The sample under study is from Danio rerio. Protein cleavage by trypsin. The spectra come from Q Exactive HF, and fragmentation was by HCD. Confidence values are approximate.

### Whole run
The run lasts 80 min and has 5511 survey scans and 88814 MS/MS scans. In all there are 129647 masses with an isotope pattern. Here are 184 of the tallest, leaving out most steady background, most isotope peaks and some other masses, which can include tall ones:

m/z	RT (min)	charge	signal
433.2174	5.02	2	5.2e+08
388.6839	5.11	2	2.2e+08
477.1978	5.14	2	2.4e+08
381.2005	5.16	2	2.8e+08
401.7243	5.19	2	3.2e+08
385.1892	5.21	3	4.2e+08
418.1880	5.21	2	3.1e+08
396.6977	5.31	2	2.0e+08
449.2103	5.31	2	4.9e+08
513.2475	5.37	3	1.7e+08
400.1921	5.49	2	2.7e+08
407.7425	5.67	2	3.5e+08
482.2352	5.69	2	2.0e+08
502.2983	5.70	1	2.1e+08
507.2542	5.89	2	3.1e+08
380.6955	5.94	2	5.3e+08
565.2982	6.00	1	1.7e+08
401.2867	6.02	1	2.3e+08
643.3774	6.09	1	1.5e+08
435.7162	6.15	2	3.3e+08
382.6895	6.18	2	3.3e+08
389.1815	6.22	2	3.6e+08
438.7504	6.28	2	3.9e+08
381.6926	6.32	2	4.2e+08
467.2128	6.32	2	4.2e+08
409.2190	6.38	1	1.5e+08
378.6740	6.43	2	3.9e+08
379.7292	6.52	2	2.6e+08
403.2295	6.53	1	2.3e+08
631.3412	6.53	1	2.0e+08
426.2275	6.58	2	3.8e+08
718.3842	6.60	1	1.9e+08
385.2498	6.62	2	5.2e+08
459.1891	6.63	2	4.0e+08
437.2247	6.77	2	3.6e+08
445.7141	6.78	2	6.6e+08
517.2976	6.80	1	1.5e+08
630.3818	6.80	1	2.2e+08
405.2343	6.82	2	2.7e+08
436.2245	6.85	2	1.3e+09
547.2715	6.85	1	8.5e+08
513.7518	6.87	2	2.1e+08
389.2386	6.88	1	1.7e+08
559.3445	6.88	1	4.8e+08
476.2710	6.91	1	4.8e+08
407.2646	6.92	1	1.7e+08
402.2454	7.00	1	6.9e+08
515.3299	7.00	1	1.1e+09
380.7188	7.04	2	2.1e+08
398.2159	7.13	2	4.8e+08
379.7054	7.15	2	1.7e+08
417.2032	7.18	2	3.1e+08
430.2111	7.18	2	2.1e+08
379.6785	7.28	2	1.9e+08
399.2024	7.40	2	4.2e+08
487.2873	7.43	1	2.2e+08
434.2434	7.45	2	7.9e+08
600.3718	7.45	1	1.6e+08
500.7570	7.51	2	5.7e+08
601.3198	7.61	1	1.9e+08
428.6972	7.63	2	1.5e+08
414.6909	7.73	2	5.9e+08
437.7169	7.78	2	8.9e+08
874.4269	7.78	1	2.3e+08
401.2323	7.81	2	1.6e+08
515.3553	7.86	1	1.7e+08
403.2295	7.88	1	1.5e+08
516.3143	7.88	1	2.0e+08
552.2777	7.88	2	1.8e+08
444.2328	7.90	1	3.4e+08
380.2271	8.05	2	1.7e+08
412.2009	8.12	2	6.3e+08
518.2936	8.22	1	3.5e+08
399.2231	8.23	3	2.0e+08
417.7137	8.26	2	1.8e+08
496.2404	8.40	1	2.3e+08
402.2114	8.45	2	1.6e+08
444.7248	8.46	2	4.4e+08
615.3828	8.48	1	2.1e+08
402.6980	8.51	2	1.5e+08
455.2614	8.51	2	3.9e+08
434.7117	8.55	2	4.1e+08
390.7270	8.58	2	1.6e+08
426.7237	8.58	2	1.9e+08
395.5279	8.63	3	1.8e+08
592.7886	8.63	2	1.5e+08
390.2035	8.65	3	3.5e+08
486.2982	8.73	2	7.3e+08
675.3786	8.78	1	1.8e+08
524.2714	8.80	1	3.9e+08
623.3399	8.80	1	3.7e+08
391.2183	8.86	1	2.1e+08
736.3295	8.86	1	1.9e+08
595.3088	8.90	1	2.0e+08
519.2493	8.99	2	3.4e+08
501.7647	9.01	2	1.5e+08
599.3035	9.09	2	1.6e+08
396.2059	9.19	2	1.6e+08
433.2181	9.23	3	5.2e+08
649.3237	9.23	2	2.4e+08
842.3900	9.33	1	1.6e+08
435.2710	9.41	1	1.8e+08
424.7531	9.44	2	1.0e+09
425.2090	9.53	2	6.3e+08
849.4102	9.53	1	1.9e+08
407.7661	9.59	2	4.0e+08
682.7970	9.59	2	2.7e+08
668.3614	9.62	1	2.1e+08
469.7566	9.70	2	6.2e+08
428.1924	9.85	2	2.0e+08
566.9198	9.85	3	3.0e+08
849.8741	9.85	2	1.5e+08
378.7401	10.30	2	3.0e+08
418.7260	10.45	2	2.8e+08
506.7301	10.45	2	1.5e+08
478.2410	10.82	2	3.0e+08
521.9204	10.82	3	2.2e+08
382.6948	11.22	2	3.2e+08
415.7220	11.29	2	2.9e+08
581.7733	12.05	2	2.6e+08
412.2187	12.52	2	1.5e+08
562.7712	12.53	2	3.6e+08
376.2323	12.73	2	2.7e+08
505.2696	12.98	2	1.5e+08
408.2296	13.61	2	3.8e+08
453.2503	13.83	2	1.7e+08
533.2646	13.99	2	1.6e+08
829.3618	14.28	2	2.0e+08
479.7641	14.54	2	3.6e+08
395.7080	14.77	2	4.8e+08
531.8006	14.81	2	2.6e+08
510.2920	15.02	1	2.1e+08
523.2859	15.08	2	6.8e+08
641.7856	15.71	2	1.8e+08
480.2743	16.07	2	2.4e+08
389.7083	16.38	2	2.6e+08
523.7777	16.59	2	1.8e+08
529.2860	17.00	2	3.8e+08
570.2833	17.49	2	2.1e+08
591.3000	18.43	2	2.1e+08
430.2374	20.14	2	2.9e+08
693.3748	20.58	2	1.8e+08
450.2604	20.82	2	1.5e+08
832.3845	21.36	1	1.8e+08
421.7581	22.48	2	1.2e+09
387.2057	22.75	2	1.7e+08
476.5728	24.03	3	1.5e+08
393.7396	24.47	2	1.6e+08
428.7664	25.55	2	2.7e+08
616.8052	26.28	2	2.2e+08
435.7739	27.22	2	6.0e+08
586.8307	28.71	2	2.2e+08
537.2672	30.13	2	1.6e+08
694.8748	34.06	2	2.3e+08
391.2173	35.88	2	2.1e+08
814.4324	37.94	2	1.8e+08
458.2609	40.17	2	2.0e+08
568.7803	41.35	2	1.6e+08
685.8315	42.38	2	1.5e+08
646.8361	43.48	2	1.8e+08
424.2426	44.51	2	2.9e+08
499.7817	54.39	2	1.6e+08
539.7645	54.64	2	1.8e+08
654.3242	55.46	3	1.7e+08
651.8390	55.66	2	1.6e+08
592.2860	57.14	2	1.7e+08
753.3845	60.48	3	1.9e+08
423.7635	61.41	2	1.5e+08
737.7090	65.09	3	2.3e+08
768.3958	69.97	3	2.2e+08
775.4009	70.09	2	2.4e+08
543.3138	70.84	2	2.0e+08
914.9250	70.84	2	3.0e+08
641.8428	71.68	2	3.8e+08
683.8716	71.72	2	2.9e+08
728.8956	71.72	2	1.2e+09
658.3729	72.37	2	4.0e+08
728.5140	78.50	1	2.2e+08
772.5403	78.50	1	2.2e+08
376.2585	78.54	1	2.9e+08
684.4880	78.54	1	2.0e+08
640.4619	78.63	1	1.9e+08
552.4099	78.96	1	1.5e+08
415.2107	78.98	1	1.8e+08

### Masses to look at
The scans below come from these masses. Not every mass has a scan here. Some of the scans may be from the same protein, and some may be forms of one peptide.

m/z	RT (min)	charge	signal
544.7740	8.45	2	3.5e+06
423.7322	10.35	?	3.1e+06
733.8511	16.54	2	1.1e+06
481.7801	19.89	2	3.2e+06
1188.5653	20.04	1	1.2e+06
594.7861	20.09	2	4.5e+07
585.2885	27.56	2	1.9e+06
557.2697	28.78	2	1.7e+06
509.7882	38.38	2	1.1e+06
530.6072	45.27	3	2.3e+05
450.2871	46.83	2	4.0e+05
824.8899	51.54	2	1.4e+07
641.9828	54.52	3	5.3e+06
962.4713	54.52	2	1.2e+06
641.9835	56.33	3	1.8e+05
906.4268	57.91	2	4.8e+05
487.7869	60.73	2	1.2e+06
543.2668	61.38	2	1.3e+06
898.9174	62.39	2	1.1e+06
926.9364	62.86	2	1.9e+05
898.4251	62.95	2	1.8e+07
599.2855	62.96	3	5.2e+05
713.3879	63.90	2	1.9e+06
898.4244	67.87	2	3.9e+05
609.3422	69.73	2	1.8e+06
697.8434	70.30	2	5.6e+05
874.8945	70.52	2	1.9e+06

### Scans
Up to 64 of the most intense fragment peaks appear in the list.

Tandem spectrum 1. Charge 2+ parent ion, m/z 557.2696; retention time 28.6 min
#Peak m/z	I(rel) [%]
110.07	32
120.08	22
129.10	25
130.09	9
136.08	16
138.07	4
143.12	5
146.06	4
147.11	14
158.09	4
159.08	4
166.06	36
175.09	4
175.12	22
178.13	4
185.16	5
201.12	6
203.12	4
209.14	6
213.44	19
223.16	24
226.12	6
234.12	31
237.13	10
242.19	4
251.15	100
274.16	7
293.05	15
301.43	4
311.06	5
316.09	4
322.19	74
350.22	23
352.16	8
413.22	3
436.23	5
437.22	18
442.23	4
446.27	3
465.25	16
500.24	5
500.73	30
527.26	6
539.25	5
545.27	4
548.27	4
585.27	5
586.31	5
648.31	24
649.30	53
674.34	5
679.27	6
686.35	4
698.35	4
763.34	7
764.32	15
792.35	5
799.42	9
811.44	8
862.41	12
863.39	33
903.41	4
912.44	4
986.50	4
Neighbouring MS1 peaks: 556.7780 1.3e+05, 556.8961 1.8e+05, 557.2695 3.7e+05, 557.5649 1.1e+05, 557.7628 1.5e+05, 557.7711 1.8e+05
Candidate peptides:
#1 LHVDPDN[Deamidated]FR (very high)
Source protein: Hemoglobin subunit beta-1 (ba1, Q90486) (or a close relative)
Annotation: imm. H at 110.07, imm. F at 120.08, y1-NH3 at 158.09, y1 at 175.12, internal HV-CO at 209.14, a2 at 223.16, internal HV at 237.13, b2 at 251.15, y2 at 322.19, b3 at 350.22, internal HVD at 352.16, y3 at 437.22, b4 at 465.25, y8^2+ at 500.73, prec-H2O^2+ at 548.27, y5 at 649.30, y6 at 764.32, b7 at 792.35, y7 at 863.39

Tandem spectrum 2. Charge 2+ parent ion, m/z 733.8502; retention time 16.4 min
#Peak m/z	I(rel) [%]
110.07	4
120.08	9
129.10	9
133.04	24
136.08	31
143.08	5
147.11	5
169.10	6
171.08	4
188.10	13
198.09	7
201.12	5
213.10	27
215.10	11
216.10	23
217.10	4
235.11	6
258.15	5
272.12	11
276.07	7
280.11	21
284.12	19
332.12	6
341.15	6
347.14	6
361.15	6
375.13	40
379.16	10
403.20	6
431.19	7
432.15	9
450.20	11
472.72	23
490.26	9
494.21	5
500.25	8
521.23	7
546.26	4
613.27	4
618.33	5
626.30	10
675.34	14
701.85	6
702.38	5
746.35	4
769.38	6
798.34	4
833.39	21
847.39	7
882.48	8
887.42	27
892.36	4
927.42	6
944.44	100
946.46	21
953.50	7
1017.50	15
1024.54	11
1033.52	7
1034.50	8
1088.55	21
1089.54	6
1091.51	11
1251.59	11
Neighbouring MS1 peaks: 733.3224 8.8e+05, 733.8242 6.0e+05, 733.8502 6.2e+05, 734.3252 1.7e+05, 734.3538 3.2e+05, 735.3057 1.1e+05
Candidate peptides:
#1 NTYAALSVM[Oxidation]HSEK (very high)
Source protein: Hemoglobin subunit beta-1 (ba1, Q90486) (or a close relative)
Annotation: imm. H at 110.07, y1-H2O at 129.10, imm. Y at 136.08, y1 at 147.11, a2 at 188.10, b2-H2O at 198.09, b2 at 216.10, y2-H2O at 258.15, b3-H2O at 361.15, b3 at 379.16, b4 at 450.20, y4 at 500.25, b5 at 521.23, y11^2+ at 626.30, y6 at 746.35, y7-CH4SO at 769.38, y7 at 833.39, y8 at 946.46, y9-CH4SO at 953.50, y9 at 1017.50, y10-CH4SO at 1024.54, y10 at 1088.55, y11 at 1251.59

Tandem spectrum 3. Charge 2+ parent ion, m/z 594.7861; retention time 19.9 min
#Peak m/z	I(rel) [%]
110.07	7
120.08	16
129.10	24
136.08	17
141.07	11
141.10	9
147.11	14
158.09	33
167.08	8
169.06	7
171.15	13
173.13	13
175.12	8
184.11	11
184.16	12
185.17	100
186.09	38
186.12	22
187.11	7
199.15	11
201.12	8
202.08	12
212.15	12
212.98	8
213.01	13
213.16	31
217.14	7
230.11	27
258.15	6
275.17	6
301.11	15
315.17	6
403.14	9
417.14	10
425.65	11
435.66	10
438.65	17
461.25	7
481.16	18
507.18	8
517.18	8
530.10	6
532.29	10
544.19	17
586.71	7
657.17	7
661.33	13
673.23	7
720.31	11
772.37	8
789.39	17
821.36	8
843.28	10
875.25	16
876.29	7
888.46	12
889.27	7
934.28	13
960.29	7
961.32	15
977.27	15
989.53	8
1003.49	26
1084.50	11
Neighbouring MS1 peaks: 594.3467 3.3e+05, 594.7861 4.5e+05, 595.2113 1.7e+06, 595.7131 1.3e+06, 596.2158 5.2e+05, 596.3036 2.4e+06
Candidate peptides:
#1 NADVQEAWQK (very high)
Source protein: Hemoglobin subunit beta-1 (ba1, Q90486) (or a close relative)
Annotation: y1-H2O at 129.10, y1 at 147.11, a2 at 158.09, b2-NH3 at 169.06, b2 at 186.09, y2-NH3 at 258.15, y2 at 275.17, b3 at 301.11, y3 at 461.25, y4 at 532.29, y5 at 661.33, y6-NH3 at 772.37, y6 at 789.39, y7 at 888.46, y8 at 1003.49

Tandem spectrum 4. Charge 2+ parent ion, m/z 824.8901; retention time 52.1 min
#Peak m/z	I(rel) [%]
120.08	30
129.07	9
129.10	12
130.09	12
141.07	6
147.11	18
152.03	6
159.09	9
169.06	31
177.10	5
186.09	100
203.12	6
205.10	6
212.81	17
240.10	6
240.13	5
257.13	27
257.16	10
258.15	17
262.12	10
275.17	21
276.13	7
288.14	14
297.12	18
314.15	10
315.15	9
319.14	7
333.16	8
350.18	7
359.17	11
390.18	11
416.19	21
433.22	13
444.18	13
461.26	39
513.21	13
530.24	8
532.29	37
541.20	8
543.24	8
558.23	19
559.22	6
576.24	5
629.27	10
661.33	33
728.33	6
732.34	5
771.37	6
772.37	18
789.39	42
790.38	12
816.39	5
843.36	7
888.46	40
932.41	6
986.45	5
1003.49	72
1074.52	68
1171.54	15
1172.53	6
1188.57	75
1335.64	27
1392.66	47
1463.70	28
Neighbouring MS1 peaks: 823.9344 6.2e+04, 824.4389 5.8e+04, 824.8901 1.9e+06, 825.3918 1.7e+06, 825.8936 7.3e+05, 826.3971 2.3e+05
Against scan 3, the neutral mass is about 460.21 Da heavier. The peaks in common include scan 3's y1, y2, y4, y5, y6, y7 and y8.
Candidate peptides:
#1 GQAGFNADVQEAWQK (very high)
Source protein: Hemoglobin subunit beta-1 (ba1, Q90486) (or a close relative)
Annotation: imm. F at 120.08, internal AG at 129.07, y1-H2O at 129.10, y1-NH3 at 130.09, y1 at 147.11, imm. W at 159.09, b2-NH3 at 169.06, internal GF-CO at 177.10, b2 at 186.09, internal GF at 205.10, b3-NH3 at 240.10, b3 at 257.13, y2-H2O at 257.16, y2-NH3 at 258.15, internal FN at 262.12, y2 at 275.17, internal AGF at 276.13, b4-NH3 at 297.12, b4 at 314.15, internal WQ at 315.15, internal GFN at 319.14, internal FNA at 333.16, internal AGFN at 390.18, b5-NH3 at 444.18, y4 at 532.29, b6-NH3 at 558.23, b7-NH3 at 629.27, y5 at 661.33, y13^2+ at 732.34, y6-H2O at 771.37, y6-NH3 at 772.37, y6 at 789.39, prec-NH3^2+ at 816.39, b9-NH3 at 843.36, y7 at 888.46, y8-NH3 at 986.45, y8 at 1003.49, y9 at 1074.52, y10-NH3 at 1171.54, y10 at 1188.57, y11 at 1335.64, y12 at 1392.66, y13 at 1463.70

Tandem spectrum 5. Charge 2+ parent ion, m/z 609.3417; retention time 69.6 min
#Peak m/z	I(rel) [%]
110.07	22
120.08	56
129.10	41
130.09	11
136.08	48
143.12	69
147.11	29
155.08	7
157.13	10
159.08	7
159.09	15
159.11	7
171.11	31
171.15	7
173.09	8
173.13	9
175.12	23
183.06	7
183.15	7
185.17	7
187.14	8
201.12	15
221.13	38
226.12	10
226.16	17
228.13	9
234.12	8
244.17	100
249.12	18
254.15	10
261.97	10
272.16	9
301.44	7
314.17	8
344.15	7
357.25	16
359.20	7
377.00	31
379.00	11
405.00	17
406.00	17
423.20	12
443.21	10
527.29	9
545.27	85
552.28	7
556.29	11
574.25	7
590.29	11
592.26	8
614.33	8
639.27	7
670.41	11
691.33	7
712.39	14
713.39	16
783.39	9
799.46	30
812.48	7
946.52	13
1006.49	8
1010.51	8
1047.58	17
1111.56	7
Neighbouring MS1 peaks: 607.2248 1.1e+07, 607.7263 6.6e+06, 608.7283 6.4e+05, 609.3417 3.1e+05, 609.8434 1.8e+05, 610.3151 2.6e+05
Candidate peptides:
#1 GITFEDVVIPK (very high)
Source protein: Medium-chain specific acyl-CoA dehydrogenase, mitochondrial (acadm, A2CG95)
Annotation: imm. F at 120.08, y1-H2O at 129.10, y1-NH3 at 130.09, a2 at 143.12, y1 at 147.11, b2 at 171.11, y2-H2O at 226.16, y2 at 244.17, b3-H2O at 254.15, b3 at 272.16, internal DVV at 314.17, internal EDV at 344.15, y3 at 357.25, internal EDVV at 443.21, y6 at 670.41, y7 at 799.46, y8 at 946.52, y9 at 1047.58

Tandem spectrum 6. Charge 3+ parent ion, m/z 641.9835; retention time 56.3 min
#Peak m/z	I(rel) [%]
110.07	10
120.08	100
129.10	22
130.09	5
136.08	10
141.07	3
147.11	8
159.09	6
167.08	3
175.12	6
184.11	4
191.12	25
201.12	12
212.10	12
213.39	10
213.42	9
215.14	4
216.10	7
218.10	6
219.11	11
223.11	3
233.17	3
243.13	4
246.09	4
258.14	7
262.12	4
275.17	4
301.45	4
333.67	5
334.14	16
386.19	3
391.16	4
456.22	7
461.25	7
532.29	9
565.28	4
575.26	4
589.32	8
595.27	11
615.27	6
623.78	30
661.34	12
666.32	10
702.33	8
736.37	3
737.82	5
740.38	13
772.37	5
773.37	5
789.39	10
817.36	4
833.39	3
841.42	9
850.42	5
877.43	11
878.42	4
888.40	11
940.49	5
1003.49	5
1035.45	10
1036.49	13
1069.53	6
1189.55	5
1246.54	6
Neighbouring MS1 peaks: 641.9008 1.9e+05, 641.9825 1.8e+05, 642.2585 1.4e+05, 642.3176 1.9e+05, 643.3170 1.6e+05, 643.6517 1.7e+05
Relative to scan 4, this peptide measures about 275.16 Da heavier. Recurring here: that scan's y1, y2, y5, y6 and y8. Shifted by that mass: that scan's b2 to 461.25 (b4 here), b3 to 532.29 (b5 here), b4 to 589.32 (b6 here).
Candidate peptides:
#1 KFGQAGFNADVQEAWQK (very high)
Source protein: Hemoglobin subunit beta-1 (ba1, Q90486) (or a close relative)
Annotation: imm. F at 120.08, y1-H2O at 129.10, y1-NH3 at 130.09, y1 at 147.11, imm. W at 159.09, y2-NH3 at 258.14, y2 at 275.17, y6-H2O^2+ at 386.19, b4 at 461.25, b5 at 532.29, b6 at 589.32, y5 at 661.34, b7 at 736.37, y6-NH3 at 772.37, y6 at 789.39, b8-NH3 at 833.39, b8 at 850.42, y8 at 1003.49, b10 at 1036.49

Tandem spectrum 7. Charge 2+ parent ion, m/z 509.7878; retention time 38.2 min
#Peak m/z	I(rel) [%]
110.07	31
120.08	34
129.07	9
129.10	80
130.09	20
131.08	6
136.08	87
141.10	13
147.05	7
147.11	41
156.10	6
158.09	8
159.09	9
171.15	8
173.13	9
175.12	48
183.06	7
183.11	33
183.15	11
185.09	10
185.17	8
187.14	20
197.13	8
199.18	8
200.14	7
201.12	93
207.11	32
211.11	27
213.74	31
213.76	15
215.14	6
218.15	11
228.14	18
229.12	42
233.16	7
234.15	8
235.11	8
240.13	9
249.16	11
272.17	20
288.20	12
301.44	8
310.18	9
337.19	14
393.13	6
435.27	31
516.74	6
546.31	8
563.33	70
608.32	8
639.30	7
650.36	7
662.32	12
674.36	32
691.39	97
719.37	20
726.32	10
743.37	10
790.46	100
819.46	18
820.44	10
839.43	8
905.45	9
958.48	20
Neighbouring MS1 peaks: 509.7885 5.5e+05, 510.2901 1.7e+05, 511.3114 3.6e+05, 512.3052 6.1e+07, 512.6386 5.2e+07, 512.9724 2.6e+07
Candidate peptides:
#1 EVVQQFIR (very high)
Source protein: Cullin-9 isoform X1 (cul9, A0AC58H3W0)
Annotation: imm. F at 120.08, y1-NH3 at 158.09, y1 at 175.12, internal VQ-CO at 200.14, a2 at 201.12, b2-H2O at 211.11, internal VQ at 228.14, b2 at 229.12, y2 at 288.20, b3-H2O at 310.18, y3 at 435.27, y4-NH3 at 546.31, y4 at 563.33, y5-NH3 at 674.36, y5 at 691.39, y6 at 790.46

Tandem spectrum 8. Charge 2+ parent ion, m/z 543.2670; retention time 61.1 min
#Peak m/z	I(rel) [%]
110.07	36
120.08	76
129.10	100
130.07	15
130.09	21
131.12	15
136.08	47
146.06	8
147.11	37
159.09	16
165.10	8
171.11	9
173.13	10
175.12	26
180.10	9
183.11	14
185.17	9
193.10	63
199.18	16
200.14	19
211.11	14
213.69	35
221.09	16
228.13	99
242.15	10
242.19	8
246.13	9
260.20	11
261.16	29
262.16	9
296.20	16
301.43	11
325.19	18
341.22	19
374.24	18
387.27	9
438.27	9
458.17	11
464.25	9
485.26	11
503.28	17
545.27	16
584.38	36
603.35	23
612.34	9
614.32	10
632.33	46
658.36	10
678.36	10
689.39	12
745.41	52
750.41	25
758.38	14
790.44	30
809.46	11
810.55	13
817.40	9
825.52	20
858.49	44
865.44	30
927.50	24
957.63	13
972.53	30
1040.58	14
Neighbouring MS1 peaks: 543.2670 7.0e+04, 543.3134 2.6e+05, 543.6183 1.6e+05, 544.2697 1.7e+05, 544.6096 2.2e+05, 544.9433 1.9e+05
Candidate peptides:
#1 GYDFSEVLR (high)
Source protein: EH domain-containing protein 4 (ehd4, A0AB13A8X4)
Annotation: imm. F at 120.08, imm. Y at 136.08, y1 at 175.12, a2 at 193.10, b2 at 221.09, y3 at 387.27, y5 at 603.35, y6 at 750.41, y7 at 865.44

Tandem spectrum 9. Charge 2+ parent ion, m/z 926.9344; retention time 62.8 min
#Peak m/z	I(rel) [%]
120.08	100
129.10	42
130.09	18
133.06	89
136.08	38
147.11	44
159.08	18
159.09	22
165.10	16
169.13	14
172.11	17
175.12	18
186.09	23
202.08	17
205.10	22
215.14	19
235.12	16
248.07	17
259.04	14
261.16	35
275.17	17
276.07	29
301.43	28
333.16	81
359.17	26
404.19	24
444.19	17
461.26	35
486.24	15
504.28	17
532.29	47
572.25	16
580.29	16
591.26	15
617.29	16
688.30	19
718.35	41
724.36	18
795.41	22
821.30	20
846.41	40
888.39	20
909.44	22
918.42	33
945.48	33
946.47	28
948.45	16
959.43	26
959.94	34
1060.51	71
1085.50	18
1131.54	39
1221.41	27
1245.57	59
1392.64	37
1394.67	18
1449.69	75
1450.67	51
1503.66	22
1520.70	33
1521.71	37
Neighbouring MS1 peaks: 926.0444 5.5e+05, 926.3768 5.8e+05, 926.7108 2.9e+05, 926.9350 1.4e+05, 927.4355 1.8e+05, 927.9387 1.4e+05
Against scan 4, the neutral mass is about 204.09 Da heavier. Shared peaks include that scan's y1, y2 and y4.
Candidate peptides:
#1 FGQAGFNADVQE[Carbamidomethyl]AWQK (high)
Source protein: Hemoglobin subunit beta-1 (ba1, Q90486) (or a close relative)
Annotation: imm. F at 120.08, y1-H2O at 129.10, y1-NH3 at 130.09, y1 at 147.11, imm. W at 159.09, internal GQ at 186.09, b2 at 205.10, y2 at 275.17, b3 at 333.16, b4 at 404.19, b5-NH3 at 444.19, y3 at 461.26, y4 at 532.29, internal QE[Carbamidomethyl]AW at 572.25, b6-NH3 at 591.26, y5 at 718.35, y6 at 846.41, prec-NH3^2+ at 918.42, y7 at 945.48, y8 at 1060.51, y9 at 1131.54, y10 at 1245.57, b13 at 1392.64, y12 at 1449.69, y13-NH3 at 1503.66, y13 at 1520.70, y13 iso1 at 1521.71

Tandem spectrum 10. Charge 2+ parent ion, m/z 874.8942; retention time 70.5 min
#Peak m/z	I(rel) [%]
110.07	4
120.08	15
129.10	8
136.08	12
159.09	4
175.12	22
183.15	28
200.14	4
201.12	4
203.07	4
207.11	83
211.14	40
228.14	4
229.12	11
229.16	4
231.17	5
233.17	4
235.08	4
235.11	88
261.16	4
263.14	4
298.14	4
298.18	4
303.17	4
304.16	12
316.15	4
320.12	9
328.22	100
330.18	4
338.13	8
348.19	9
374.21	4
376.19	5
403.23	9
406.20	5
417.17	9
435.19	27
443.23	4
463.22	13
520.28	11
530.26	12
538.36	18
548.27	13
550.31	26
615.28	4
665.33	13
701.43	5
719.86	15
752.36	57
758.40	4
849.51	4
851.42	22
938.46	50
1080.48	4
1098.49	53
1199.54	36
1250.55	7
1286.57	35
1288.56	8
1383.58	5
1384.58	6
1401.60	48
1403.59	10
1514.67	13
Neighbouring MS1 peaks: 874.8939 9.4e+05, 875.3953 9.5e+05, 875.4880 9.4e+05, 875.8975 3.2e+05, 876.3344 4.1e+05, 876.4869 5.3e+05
Candidate peptides:
#1 SFLDSTC[Carbamidomethyl]SVSDFVER (very high)
Source protein: Cullin-9 isoform X1 (cul9, A0AC58H3W0)
Annotation: imm. F at 120.08, y1 at 175.12, internal LD-CO at 201.12, internal DS at 203.07, a2 at 207.11, internal LD at 229.12, internal FL-CO at 233.17, b2 at 235.11, internal FL at 261.16, y2 at 304.16, b3-H2O at 330.18, b3 at 348.19, internal FLD at 376.19, y3 at 403.23, b4 at 463.22, y4 at 550.31, y5 at 665.33, y6 at 752.36, y7 at 851.42, y8 at 938.46, y9-H2O at 1080.48, y9 at 1098.49, y10 at 1199.54, y11 at 1286.57, y12-H2O at 1383.58, y12-NH3 at 1384.58, y12 at 1401.60, y13 at 1514.67

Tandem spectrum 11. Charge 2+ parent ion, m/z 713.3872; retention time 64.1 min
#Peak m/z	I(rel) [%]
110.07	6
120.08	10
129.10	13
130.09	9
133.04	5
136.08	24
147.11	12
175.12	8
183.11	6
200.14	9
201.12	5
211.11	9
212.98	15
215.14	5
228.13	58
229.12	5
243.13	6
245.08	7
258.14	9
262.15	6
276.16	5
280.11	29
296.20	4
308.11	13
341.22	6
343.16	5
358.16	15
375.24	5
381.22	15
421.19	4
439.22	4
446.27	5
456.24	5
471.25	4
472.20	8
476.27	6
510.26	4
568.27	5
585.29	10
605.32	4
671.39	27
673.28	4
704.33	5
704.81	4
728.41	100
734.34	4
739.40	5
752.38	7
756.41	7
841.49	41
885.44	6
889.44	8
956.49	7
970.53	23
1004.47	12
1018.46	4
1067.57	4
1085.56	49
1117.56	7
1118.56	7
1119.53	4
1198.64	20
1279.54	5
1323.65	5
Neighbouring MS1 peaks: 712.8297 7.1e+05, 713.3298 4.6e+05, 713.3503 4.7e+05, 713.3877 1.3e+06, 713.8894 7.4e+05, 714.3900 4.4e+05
Candidate peptides:
#1 LNIDEIGPQALSR (very high)
Source protein: Hemoglobin subunit beta-1 (ba1, Q90486) (or a close relative)
Annotation: y1 at 175.12, internal LS-H2O at 183.11, a2 at 200.14, internal LS at 201.12, b2-NH3 at 211.11, internal EI-CO at 215.14, b2 at 228.13, internal ID at 229.12, internal EI at 243.13, internal DE at 245.08, y2 at 262.15, b3 at 341.22, internal NID at 343.16, internal IDE at 358.16, y3 at 375.24, b4-NH3 at 439.22, y4 at 446.27, b4 at 456.24, internal IDEI at 471.25, internal NIDE at 472.20, b5-NH3 at 568.27, b5 at 585.29, y6 at 671.39, y7 at 728.41, y8 at 841.49, y9 at 970.53, y10 at 1085.56, y11 at 1198.64
Looks chimeric with: C[Carbamidomethyl]FLDHFESLEK [z=2] - y1 at 147.11, y2 at 276.16, b2 at 308.11, b3 at 421.19, y4 at 476.27, y5 at 605.32, b5 at 673.28, y6 at 752.38, y7 at 889.44, y8 at 1004.47, y9 at 1117.56

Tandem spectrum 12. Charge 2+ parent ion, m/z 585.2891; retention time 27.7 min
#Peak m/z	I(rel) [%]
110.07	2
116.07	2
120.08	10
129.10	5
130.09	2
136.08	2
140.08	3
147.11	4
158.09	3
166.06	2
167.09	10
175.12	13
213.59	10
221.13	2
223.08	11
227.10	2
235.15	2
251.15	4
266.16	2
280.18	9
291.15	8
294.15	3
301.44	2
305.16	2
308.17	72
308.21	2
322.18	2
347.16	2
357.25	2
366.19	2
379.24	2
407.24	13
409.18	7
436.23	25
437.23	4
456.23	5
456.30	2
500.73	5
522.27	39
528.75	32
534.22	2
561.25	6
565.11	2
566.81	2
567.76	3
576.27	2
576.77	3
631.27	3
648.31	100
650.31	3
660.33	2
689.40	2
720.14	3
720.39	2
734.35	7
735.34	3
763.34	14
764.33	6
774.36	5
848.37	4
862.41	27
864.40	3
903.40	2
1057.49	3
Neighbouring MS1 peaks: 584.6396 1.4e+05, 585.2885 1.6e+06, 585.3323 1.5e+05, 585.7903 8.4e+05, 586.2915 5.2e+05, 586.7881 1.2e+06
Compared with scan 1, the neutral mass is about 56.04 Da heavier. The peaks in common include that scan's y1 and y2. Shifted by that mass, divided by the ion's charge: scan 1's y8^2+ to 528.75.
Candidate peptides:
#1 LH[Carbamidomethyl]VDPDNFR (moderate)
Source protein: Hemoglobin subunit beta-1 (ba1, Q90486) (or a close relative), if the peptide is right
Annotation: imm. H at 110.07, imm. F at 120.08, y1-NH3 at 158.09, y1 at 175.12, a2 at 280.18, y2-NH3 at 305.16, b2 at 308.17, y2 at 322.18, a3 at 379.24, b3 at 407.24, internal H[Carbamidomethyl]VD at 409.18, y3 at 436.23, b4 at 522.27, y8^2+ at 528.75, y5 at 648.31, b6 at 734.35, y6 at 763.34, y7 at 862.41

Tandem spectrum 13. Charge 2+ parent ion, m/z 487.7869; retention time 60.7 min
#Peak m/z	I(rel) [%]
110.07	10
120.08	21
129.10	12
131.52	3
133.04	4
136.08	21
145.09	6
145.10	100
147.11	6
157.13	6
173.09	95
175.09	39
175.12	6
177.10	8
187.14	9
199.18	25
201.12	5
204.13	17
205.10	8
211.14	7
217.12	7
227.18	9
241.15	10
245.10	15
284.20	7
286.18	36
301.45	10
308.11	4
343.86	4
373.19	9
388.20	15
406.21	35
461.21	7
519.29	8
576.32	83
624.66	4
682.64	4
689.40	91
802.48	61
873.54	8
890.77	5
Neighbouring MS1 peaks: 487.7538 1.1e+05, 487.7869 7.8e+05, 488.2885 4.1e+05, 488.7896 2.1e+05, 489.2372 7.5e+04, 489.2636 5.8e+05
Candidate peptides:
#1 TAILGLW[Oxidation]GK (high)
Source protein: Hemoglobin subunit beta-1 (ba1, Q90486) (or a close relative)
Annotation: y1-H2O at 129.10, a2 at 145.10, y1 at 147.11, b2 at 173.09, internal IL-CO at 199.18, y2 at 204.13, internal IL at 227.18, internal ILG at 284.20, b3 at 286.18, internal GLW[Oxidation] at 373.19, y3-H2O at 388.20, y3 at 406.21, y4 at 519.29, y5 at 576.32, y6 at 689.40, y7 at 802.48

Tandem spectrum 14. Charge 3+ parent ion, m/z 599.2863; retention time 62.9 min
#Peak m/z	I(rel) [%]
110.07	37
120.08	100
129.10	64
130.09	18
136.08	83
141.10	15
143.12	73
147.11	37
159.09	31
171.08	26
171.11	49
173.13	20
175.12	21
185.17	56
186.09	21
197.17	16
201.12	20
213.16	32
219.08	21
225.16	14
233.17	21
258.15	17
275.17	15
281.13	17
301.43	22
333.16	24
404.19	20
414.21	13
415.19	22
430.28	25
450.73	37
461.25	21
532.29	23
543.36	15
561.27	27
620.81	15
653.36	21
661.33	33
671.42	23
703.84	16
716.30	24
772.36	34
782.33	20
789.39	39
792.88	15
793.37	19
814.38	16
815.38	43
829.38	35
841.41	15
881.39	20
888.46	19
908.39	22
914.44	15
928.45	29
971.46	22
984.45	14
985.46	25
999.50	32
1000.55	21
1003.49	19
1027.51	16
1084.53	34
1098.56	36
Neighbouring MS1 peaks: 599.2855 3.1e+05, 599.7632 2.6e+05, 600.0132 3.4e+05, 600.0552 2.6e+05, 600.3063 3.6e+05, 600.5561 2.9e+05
Relative to scan 9, the neutral mass is about 57.02 Da lighter. The peaks in common include scan 9's b3, b4, y1, y2, y3 and y4. Shifted by that mass: scan 9's y5 to 661.33, y6 to 789.39, y7 to 888.46, y8 to 1003.49.
Candidate peptides:
#1 FGQAGFNADVQEAWQK (very high)
Source protein: Hemoglobin subunit beta-1 (ba1, Q90486) (or a close relative)
Annotation: imm. F at 120.08, y1-H2O at 129.10, y1-NH3 at 130.09, y1 at 147.11, imm. W at 159.09, y2-NH3 at 258.15, y2 at 275.17, b3 at 333.16, b4 at 404.19, y3 at 461.25, y4 at 532.29, y5 at 661.33, y6-NH3 at 772.36, y6 at 789.39, b8 at 793.37, y7 at 888.46, b9 at 908.39, y8 at 1003.49

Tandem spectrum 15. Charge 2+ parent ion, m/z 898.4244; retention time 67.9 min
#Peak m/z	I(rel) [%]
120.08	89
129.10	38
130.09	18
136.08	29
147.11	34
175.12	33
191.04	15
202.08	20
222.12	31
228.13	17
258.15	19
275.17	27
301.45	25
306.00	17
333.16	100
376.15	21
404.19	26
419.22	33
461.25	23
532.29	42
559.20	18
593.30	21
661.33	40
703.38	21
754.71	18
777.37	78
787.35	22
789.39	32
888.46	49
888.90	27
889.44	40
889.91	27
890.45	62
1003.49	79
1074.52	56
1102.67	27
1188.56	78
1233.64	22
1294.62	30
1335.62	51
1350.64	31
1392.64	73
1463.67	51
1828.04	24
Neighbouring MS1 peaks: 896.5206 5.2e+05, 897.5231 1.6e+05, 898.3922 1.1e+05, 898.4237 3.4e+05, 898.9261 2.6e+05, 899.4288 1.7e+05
The same neutral mass as scan 14, in a different charge state, but 5 min later. Recurring here: scan 14's y1, y2, y3, y4, y5, y6, y7 and y8.
Candidate peptides:
#1 FGQAGFNADVQEAWQK (very high)
Source protein: Hemoglobin subunit beta-1 (ba1, Q90486) (or a close relative)
Annotation: imm. F at 120.08, y1-H2O at 129.10, y1-NH3 at 130.09, y1 at 147.11, internal VQ at 228.13, y2-NH3 at 258.15, y2 at 275.17, b3 at 333.16, b4 at 404.19, y3 at 461.25, y4 at 532.29, y5 at 661.33, y6 at 789.39, y7 at 888.46, prec-NH3^2+ at 889.91, y8 at 1003.49, y9 at 1074.52, y10 at 1188.56, b13 at 1335.62, y12 at 1392.64, y13 at 1463.67

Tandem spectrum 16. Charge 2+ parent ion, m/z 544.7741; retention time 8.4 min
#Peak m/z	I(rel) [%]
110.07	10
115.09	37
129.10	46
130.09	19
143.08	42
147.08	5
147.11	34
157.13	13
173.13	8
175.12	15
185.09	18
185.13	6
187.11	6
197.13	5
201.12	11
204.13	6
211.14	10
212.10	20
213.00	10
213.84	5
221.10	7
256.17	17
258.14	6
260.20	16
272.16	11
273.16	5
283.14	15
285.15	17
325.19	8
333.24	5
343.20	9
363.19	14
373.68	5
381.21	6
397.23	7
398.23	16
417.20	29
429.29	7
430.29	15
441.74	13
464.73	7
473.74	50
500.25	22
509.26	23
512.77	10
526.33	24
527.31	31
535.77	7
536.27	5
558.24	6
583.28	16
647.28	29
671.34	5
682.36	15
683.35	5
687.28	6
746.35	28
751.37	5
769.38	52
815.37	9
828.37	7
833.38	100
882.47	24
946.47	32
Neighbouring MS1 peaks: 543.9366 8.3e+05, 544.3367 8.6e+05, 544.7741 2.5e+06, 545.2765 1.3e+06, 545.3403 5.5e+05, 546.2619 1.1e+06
Compared with scan 2, this peptide measures about 378.15 Da lighter. The peaks in common include that scan's y1, y4, y6, y7 and y8. Moved by the same mass: scan 2's b5 to 143.08 (b2 here).
Candidate peptides:
#1 AALSVM[Oxidation]HSEK (very high)
Source protein: Hemoglobin subunit beta-1 (ba1, Q90486) (or a close relative)
Annotation: imm. H at 110.07, a2 at 115.09, y1-H2O at 129.10, y1-NH3 at 130.09, b2 at 143.08, y1 at 147.11, internal AL-CO at 157.13, internal LS-CO at 173.13, internal AL at 185.13, internal SV at 187.11, internal LS at 201.12, b3 at 256.17, y2-H2O at 258.14, internal ALS at 272.16, b4-H2O at 325.19, b4 at 343.20, y3 at 363.19, y6^2+ at 373.68, y7^2+ at 417.20, y8-CH4SO^2+ at 441.74, y8-H2O^2+ at 464.73, y8^2+ at 473.74, y4 at 500.25, y9^2+ at 509.26, prec-CH4SO^2+ at 512.77, prec-H2O^2+ at 535.77, prec-NH3^2+ at 536.27, y5-CH4SO at 583.28, y5 at 647.28, y6-CH4SO at 682.36, y6 at 746.35, y7-CH4SO at 769.38, y7-H2O at 815.37, y7 at 833.38, y8-CH4SO at 882.47, y8 at 946.47

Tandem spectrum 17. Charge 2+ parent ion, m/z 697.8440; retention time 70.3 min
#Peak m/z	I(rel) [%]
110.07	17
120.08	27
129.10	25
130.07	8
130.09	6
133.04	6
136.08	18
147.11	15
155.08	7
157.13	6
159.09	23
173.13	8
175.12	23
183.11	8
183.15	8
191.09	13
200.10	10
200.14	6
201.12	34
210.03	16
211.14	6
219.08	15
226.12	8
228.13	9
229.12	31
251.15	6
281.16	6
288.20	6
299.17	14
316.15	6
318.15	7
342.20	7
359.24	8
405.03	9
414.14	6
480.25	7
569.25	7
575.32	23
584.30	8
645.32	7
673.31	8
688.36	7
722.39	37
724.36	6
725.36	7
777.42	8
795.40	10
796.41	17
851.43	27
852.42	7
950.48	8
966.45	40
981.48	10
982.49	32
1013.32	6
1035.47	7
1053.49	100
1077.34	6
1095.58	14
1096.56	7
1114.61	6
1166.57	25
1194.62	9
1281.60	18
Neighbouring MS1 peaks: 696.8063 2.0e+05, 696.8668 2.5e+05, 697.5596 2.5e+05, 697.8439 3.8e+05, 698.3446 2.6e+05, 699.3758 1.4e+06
Candidate peptides:
#1 LDISDEFSEAIR (very high)
Source protein: EH domain-containing protein 4 (ehd4, A0AB13A8X4)
Annotation: imm. F at 120.08, y1 at 175.12, a2 at 201.12, b2 at 229.12, y2 at 288.20, internal DIS at 316.15, b3 at 342.20, y3 at 359.24, y5 at 575.32, b6 at 673.31, y6 at 722.39, y7 at 851.43, y8 at 966.45, y9-H2O at 1035.47, y9 at 1053.49, y10 at 1166.57, y11 at 1281.60

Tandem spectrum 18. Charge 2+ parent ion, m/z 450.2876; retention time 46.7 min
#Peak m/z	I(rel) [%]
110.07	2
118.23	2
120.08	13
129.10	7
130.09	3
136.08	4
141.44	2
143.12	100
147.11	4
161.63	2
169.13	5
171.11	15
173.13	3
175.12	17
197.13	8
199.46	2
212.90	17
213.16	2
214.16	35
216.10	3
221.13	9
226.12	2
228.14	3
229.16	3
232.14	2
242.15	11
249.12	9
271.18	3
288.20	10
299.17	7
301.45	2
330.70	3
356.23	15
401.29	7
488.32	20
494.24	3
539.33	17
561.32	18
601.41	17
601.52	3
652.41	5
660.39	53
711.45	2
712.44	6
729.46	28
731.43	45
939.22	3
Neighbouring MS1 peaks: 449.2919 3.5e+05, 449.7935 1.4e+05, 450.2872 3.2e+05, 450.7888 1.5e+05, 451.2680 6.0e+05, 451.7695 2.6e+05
Candidate peptides:
#1 AVQLSILR (very high)
Source protein: Cullin-9 isoform X1 (cul9, A0AC58H3W0)
Annotation: a2 at 143.12, b2 at 171.11, y1 at 175.12, internal QL-CO at 214.16, internal VQ at 228.14, internal QL at 242.15, a3 at 271.18, y2 at 288.20, b3 at 299.17, y6-H2O^2+ at 356.23, y3 at 401.29, y4 at 488.32, y5 at 601.41, y6-H2O at 711.45, y6-NH3 at 712.44, y6 at 729.46

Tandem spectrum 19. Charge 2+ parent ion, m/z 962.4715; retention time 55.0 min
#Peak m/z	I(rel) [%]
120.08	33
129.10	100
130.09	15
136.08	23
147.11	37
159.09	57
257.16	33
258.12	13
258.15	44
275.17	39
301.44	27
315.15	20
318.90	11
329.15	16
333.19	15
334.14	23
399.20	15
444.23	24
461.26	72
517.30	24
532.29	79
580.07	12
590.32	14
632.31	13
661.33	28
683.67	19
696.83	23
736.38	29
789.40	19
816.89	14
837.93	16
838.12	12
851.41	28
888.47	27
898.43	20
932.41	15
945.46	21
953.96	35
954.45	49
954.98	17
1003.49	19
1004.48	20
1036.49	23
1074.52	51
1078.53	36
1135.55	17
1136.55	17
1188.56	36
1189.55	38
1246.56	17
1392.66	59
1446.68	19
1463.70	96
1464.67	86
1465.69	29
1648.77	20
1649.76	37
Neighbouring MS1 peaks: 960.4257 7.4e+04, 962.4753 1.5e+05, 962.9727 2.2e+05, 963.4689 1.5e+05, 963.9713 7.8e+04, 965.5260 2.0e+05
Same neutral mass as scan 6, at another charge. Recurring here: that scan's b5, b7, b10, y1, y2, y5, y6 and y8.
Candidate peptides:
#1 KFGQAGFNADVQEAWQK (very high)
Source protein: Hemoglobin subunit beta-1 (ba1, Q90486) (or a close relative)
Annotation: imm. F at 120.08, y1-H2O at 129.10, y1-NH3 at 130.09, y1 at 147.11, imm. W at 159.09, y2-H2O at 257.16, y2-NH3 at 258.15, y2 at 275.17, internal WQ at 315.15, b3 at 333.19, b4-NH3 at 444.23, b4 at 461.26, b5 at 532.29, b12^2+ at 632.31, y5 at 661.33, b13^2+ at 696.83, b7 at 736.38, y6 at 789.40, b15-NH3^2+ at 816.89, y7 at 888.47, y16^2+ at 898.43, prec-NH3^2+ at 953.96, prec-NH3^2+ iso1 at 954.45, y8 at 1003.49, b10 at 1036.49, y9 at 1074.52, b11 at 1135.55, b11 iso1 at 1136.55, y10 at 1188.56, b13 at 1392.66, b14-NH3 at 1446.68, b14 at 1463.70, y15 at 1648.77, b15 at 1649.76

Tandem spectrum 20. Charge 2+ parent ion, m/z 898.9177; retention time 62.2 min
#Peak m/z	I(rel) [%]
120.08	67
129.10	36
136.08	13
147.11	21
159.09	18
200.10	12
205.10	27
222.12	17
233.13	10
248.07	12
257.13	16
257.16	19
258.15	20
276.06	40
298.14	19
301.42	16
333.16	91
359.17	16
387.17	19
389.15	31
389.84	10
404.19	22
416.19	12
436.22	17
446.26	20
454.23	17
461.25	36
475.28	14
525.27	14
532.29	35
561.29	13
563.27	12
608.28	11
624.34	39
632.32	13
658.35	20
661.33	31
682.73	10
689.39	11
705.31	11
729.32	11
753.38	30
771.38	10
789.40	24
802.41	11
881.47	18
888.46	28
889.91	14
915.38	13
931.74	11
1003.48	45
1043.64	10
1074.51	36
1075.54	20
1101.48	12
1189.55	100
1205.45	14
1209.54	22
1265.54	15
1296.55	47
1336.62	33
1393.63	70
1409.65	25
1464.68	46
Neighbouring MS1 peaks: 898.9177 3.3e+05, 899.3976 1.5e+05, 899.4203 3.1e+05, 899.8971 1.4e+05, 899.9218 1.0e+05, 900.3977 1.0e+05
Compared with scan 14, the neutral mass is about 0.98 Da heavier. Recurring here: that scan's b4, y1, y3, y4, y5, y6, y7 and y8.
Candidate peptides:
#1 FGQAGFN[Deamidated]ADVQEAWQK (very high)
Source protein: Hemoglobin subunit beta-1 (ba1, Q90486) (or a close relative)
Annotation: imm. F at 120.08, y1-H2O at 129.10, y1 at 147.11, imm. W at 159.09, internal QA at 200.10, b2 at 205.10, internal GQA at 257.13, y2-H2O at 257.16, y2-NH3 at 258.15, b3 at 333.16, b4-NH3 at 387.17, b4 at 404.19, y3 at 461.25, y4 at 532.29, b6 at 608.28, y5 at 661.33, b7-H2O at 705.31, y6-H2O at 771.38, y6 at 789.40, y7 at 888.46, prec-H2O^2+ at 889.91, y8 at 1003.48, y9 at 1074.51, y10 at 1189.55, b12 at 1265.54, y11 at 1336.62, y12 at 1393.63, y13 at 1464.68

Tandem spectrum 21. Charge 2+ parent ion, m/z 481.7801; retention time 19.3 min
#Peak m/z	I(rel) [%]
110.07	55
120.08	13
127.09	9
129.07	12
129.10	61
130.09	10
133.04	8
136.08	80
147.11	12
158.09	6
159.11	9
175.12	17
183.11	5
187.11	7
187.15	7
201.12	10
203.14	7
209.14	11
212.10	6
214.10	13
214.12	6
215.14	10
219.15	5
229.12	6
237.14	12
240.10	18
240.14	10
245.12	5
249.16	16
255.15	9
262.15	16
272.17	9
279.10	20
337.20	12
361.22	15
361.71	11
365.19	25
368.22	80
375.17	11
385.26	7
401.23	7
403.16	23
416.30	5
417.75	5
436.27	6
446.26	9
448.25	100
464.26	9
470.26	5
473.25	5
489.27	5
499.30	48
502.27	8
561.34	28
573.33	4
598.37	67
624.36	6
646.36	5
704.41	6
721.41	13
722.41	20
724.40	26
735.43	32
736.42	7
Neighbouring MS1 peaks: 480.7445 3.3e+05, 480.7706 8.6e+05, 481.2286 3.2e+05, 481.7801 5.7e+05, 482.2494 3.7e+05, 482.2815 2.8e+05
Candidate peptides:
#1 AGVHVNLPR (very high)
Source protein: Creatine kinase U-type, mitochondrial (ckmt1, Q7ZUN7)
Annotation: imm. H at 110.07, b2 at 129.07, y1-NH3 at 158.09, y1 at 175.12, y2-NH3 at 255.15, y2 at 272.17, b7-H2O^2+ at 337.20, b4 at 365.19, y6^2+ at 368.22, y3 at 385.26, y7^2+ at 417.75, a5 at 436.27, y8^2+ at 446.26, b5 at 464.26, y4 at 499.30, y5 at 598.37, y6 at 735.43

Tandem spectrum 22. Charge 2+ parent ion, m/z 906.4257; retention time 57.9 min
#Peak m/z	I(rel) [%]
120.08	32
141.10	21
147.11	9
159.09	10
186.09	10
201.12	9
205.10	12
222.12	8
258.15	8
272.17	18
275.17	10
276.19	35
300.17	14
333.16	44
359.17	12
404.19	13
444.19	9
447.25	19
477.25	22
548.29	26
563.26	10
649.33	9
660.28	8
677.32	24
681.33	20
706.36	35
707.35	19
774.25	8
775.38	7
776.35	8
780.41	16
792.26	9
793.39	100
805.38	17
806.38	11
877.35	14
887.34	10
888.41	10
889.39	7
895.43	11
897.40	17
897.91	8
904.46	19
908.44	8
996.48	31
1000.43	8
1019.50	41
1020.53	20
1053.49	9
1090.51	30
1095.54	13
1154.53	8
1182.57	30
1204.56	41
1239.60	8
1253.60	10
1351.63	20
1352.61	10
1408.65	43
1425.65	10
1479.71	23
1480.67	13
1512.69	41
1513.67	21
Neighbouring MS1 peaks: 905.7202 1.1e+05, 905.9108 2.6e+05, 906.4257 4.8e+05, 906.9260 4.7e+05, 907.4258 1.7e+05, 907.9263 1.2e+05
Against scan 14, this peptide measures about 16.00 Da heavier. Shared peaks include that scan's b3, b4, y1 and y2. Shifted by that mass: scan 14's y3 to 477.25, y4 to 548.29, y5 to 677.32, y6 to 805.38, y7 to 904.46.
Candidate peptides:
#1 FGQAGFNADVQEAW[Oxidation]QK (high)
Source protein: Hemoglobin subunit beta-1 (ba1, Q90486) (or a close relative)
Annotation: imm. F at 120.08, y1 at 147.11, imm. W at 159.09, b2 at 205.10, y2-NH3 at 258.15, y2 at 275.17, b3 at 333.16, b4 at 404.19, b5-NH3 at 444.19, y3 at 477.25, y4 at 548.29, y5 at 677.32, b8-NH3 at 776.35, y6 at 805.38, prec-NH3^2+ at 897.91, y7 at 904.46, y9 at 1090.51, y10 at 1204.56, y11 at 1351.63, y12 at 1408.65, y13 at 1479.71

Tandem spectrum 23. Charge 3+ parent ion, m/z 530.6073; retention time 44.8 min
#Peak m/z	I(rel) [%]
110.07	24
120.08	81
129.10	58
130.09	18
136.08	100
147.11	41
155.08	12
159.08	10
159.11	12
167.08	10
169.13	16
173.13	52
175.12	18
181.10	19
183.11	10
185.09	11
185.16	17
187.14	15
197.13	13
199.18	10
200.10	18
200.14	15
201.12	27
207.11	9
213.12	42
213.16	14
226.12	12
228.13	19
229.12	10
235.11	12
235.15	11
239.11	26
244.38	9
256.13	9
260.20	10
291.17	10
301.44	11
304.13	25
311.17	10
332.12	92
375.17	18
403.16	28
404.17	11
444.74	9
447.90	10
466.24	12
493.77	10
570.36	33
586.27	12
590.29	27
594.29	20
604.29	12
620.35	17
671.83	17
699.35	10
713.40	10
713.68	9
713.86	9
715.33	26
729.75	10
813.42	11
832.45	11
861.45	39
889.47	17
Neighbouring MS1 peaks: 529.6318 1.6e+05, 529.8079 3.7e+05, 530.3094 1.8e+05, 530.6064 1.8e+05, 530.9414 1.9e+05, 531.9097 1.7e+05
Candidate peptides:
#1 EHHISPGDFPNVIK (very high)
Source protein: EH domain-containing protein 4 (ehd4, A0AB13A8X4)
Annotation: imm. H at 110.07, imm. F at 120.08, y1-H2O at 129.10, y1-NH3 at 130.09, y1 at 147.11, a2 at 239.11, y2 at 260.20, internal PNV at 311.17, b3 at 404.17, y9^2+ at 493.77, y5 at 570.36, b5-H2O at 586.27, b5 at 604.29, y7 at 832.45, y8 at 889.47

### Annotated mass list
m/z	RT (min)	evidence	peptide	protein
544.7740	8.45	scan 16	AALSVM[Oxidation]HSEK	ba1 (or a close relative)
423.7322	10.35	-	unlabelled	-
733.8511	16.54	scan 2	NTYAALSVM[Oxidation]HSEK	ba1 (or a close relative)
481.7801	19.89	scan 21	AGVHVNLPR	ckmt1
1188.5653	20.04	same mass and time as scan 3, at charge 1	NADVQEAWQK	ba1 (or a close relative)
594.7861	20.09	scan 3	NADVQEAWQK	ba1 (or a close relative)
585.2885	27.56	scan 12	LH[Carbamidomethyl]VDPDNFR (uncertain)	ba1 (or a close relative), if the peptide is right
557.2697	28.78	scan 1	LHVDPDN[Deamidated]FR	ba1 (or a close relative)
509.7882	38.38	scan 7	EVVQQFIR	cul9
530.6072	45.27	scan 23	EHHISPGDFPNVIK	ehd4
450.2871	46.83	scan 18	AVQLSILR	cul9
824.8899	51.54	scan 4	GQAGFNADVQEAWQK	ba1 (or a close relative)
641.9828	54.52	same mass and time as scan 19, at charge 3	KFGQAGFNADVQEAWQK	ba1 (or a close relative)
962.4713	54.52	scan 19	KFGQAGFNADVQEAWQK	ba1 (or a close relative)
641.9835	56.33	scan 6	KFGQAGFNADVQEAWQK	ba1 (or a close relative)
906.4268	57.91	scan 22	FGQAGFNADVQEAW[Oxidation]QK	ba1 (or a close relative)
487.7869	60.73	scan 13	TAILGLW[Oxidation]GK	ba1 (or a close relative)
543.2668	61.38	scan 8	GYDFSEVLR	ehd4
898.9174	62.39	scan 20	FGQAGFN[Deamidated]ADVQEAWQK	ba1 (or a close relative)
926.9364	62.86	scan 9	FGQAGFNADVQE[Carbamidomethyl]AWQK	ba1 (or a close relative)
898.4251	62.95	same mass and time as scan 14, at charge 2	FGQAGFNADVQEAWQK	ba1 (or a close relative)
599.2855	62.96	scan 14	FGQAGFNADVQEAWQK	ba1 (or a close relative)
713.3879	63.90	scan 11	LNIDEIGPQALSR	ba1 (or a close relative)
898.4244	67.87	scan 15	FGQAGFNADVQEAWQK	ba1 (or a close relative)
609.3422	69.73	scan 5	GITFEDVVIPK	acadm
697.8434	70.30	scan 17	LDISDEFSEAIR	ehd4
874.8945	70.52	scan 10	SFLDSTC[Carbamidomethyl]SVSDFVER	cul9

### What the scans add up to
- Scans 1, 2, 3, 4, 6, 9, 11, 13, 14, 15, 16, 19, 20 and 22: 9 peptides of Hemoglobin subunit beta-1 (ba1, Q90486). These scans cover residues 10-31, 84-105 and 118-134 of its 148 residues. 4 of the peptides could also come from a close relative. Scan 12 may belong here too.
- Scans 7, 10 and 18: 3 peptides of Cullin-9 isoform X1 (cul9, A0AC58H3W0). These scans cover residues 1050-1057, 1092-1099 and 1545-1559 of its 2594 residues.
- Scans 8, 17 and 23: 3 peptides of EH domain-containing protein 4 (ehd4, A0AB13A8X4). These scans cover residues 169-177, 195-206 and 346-359 of its 546 residues.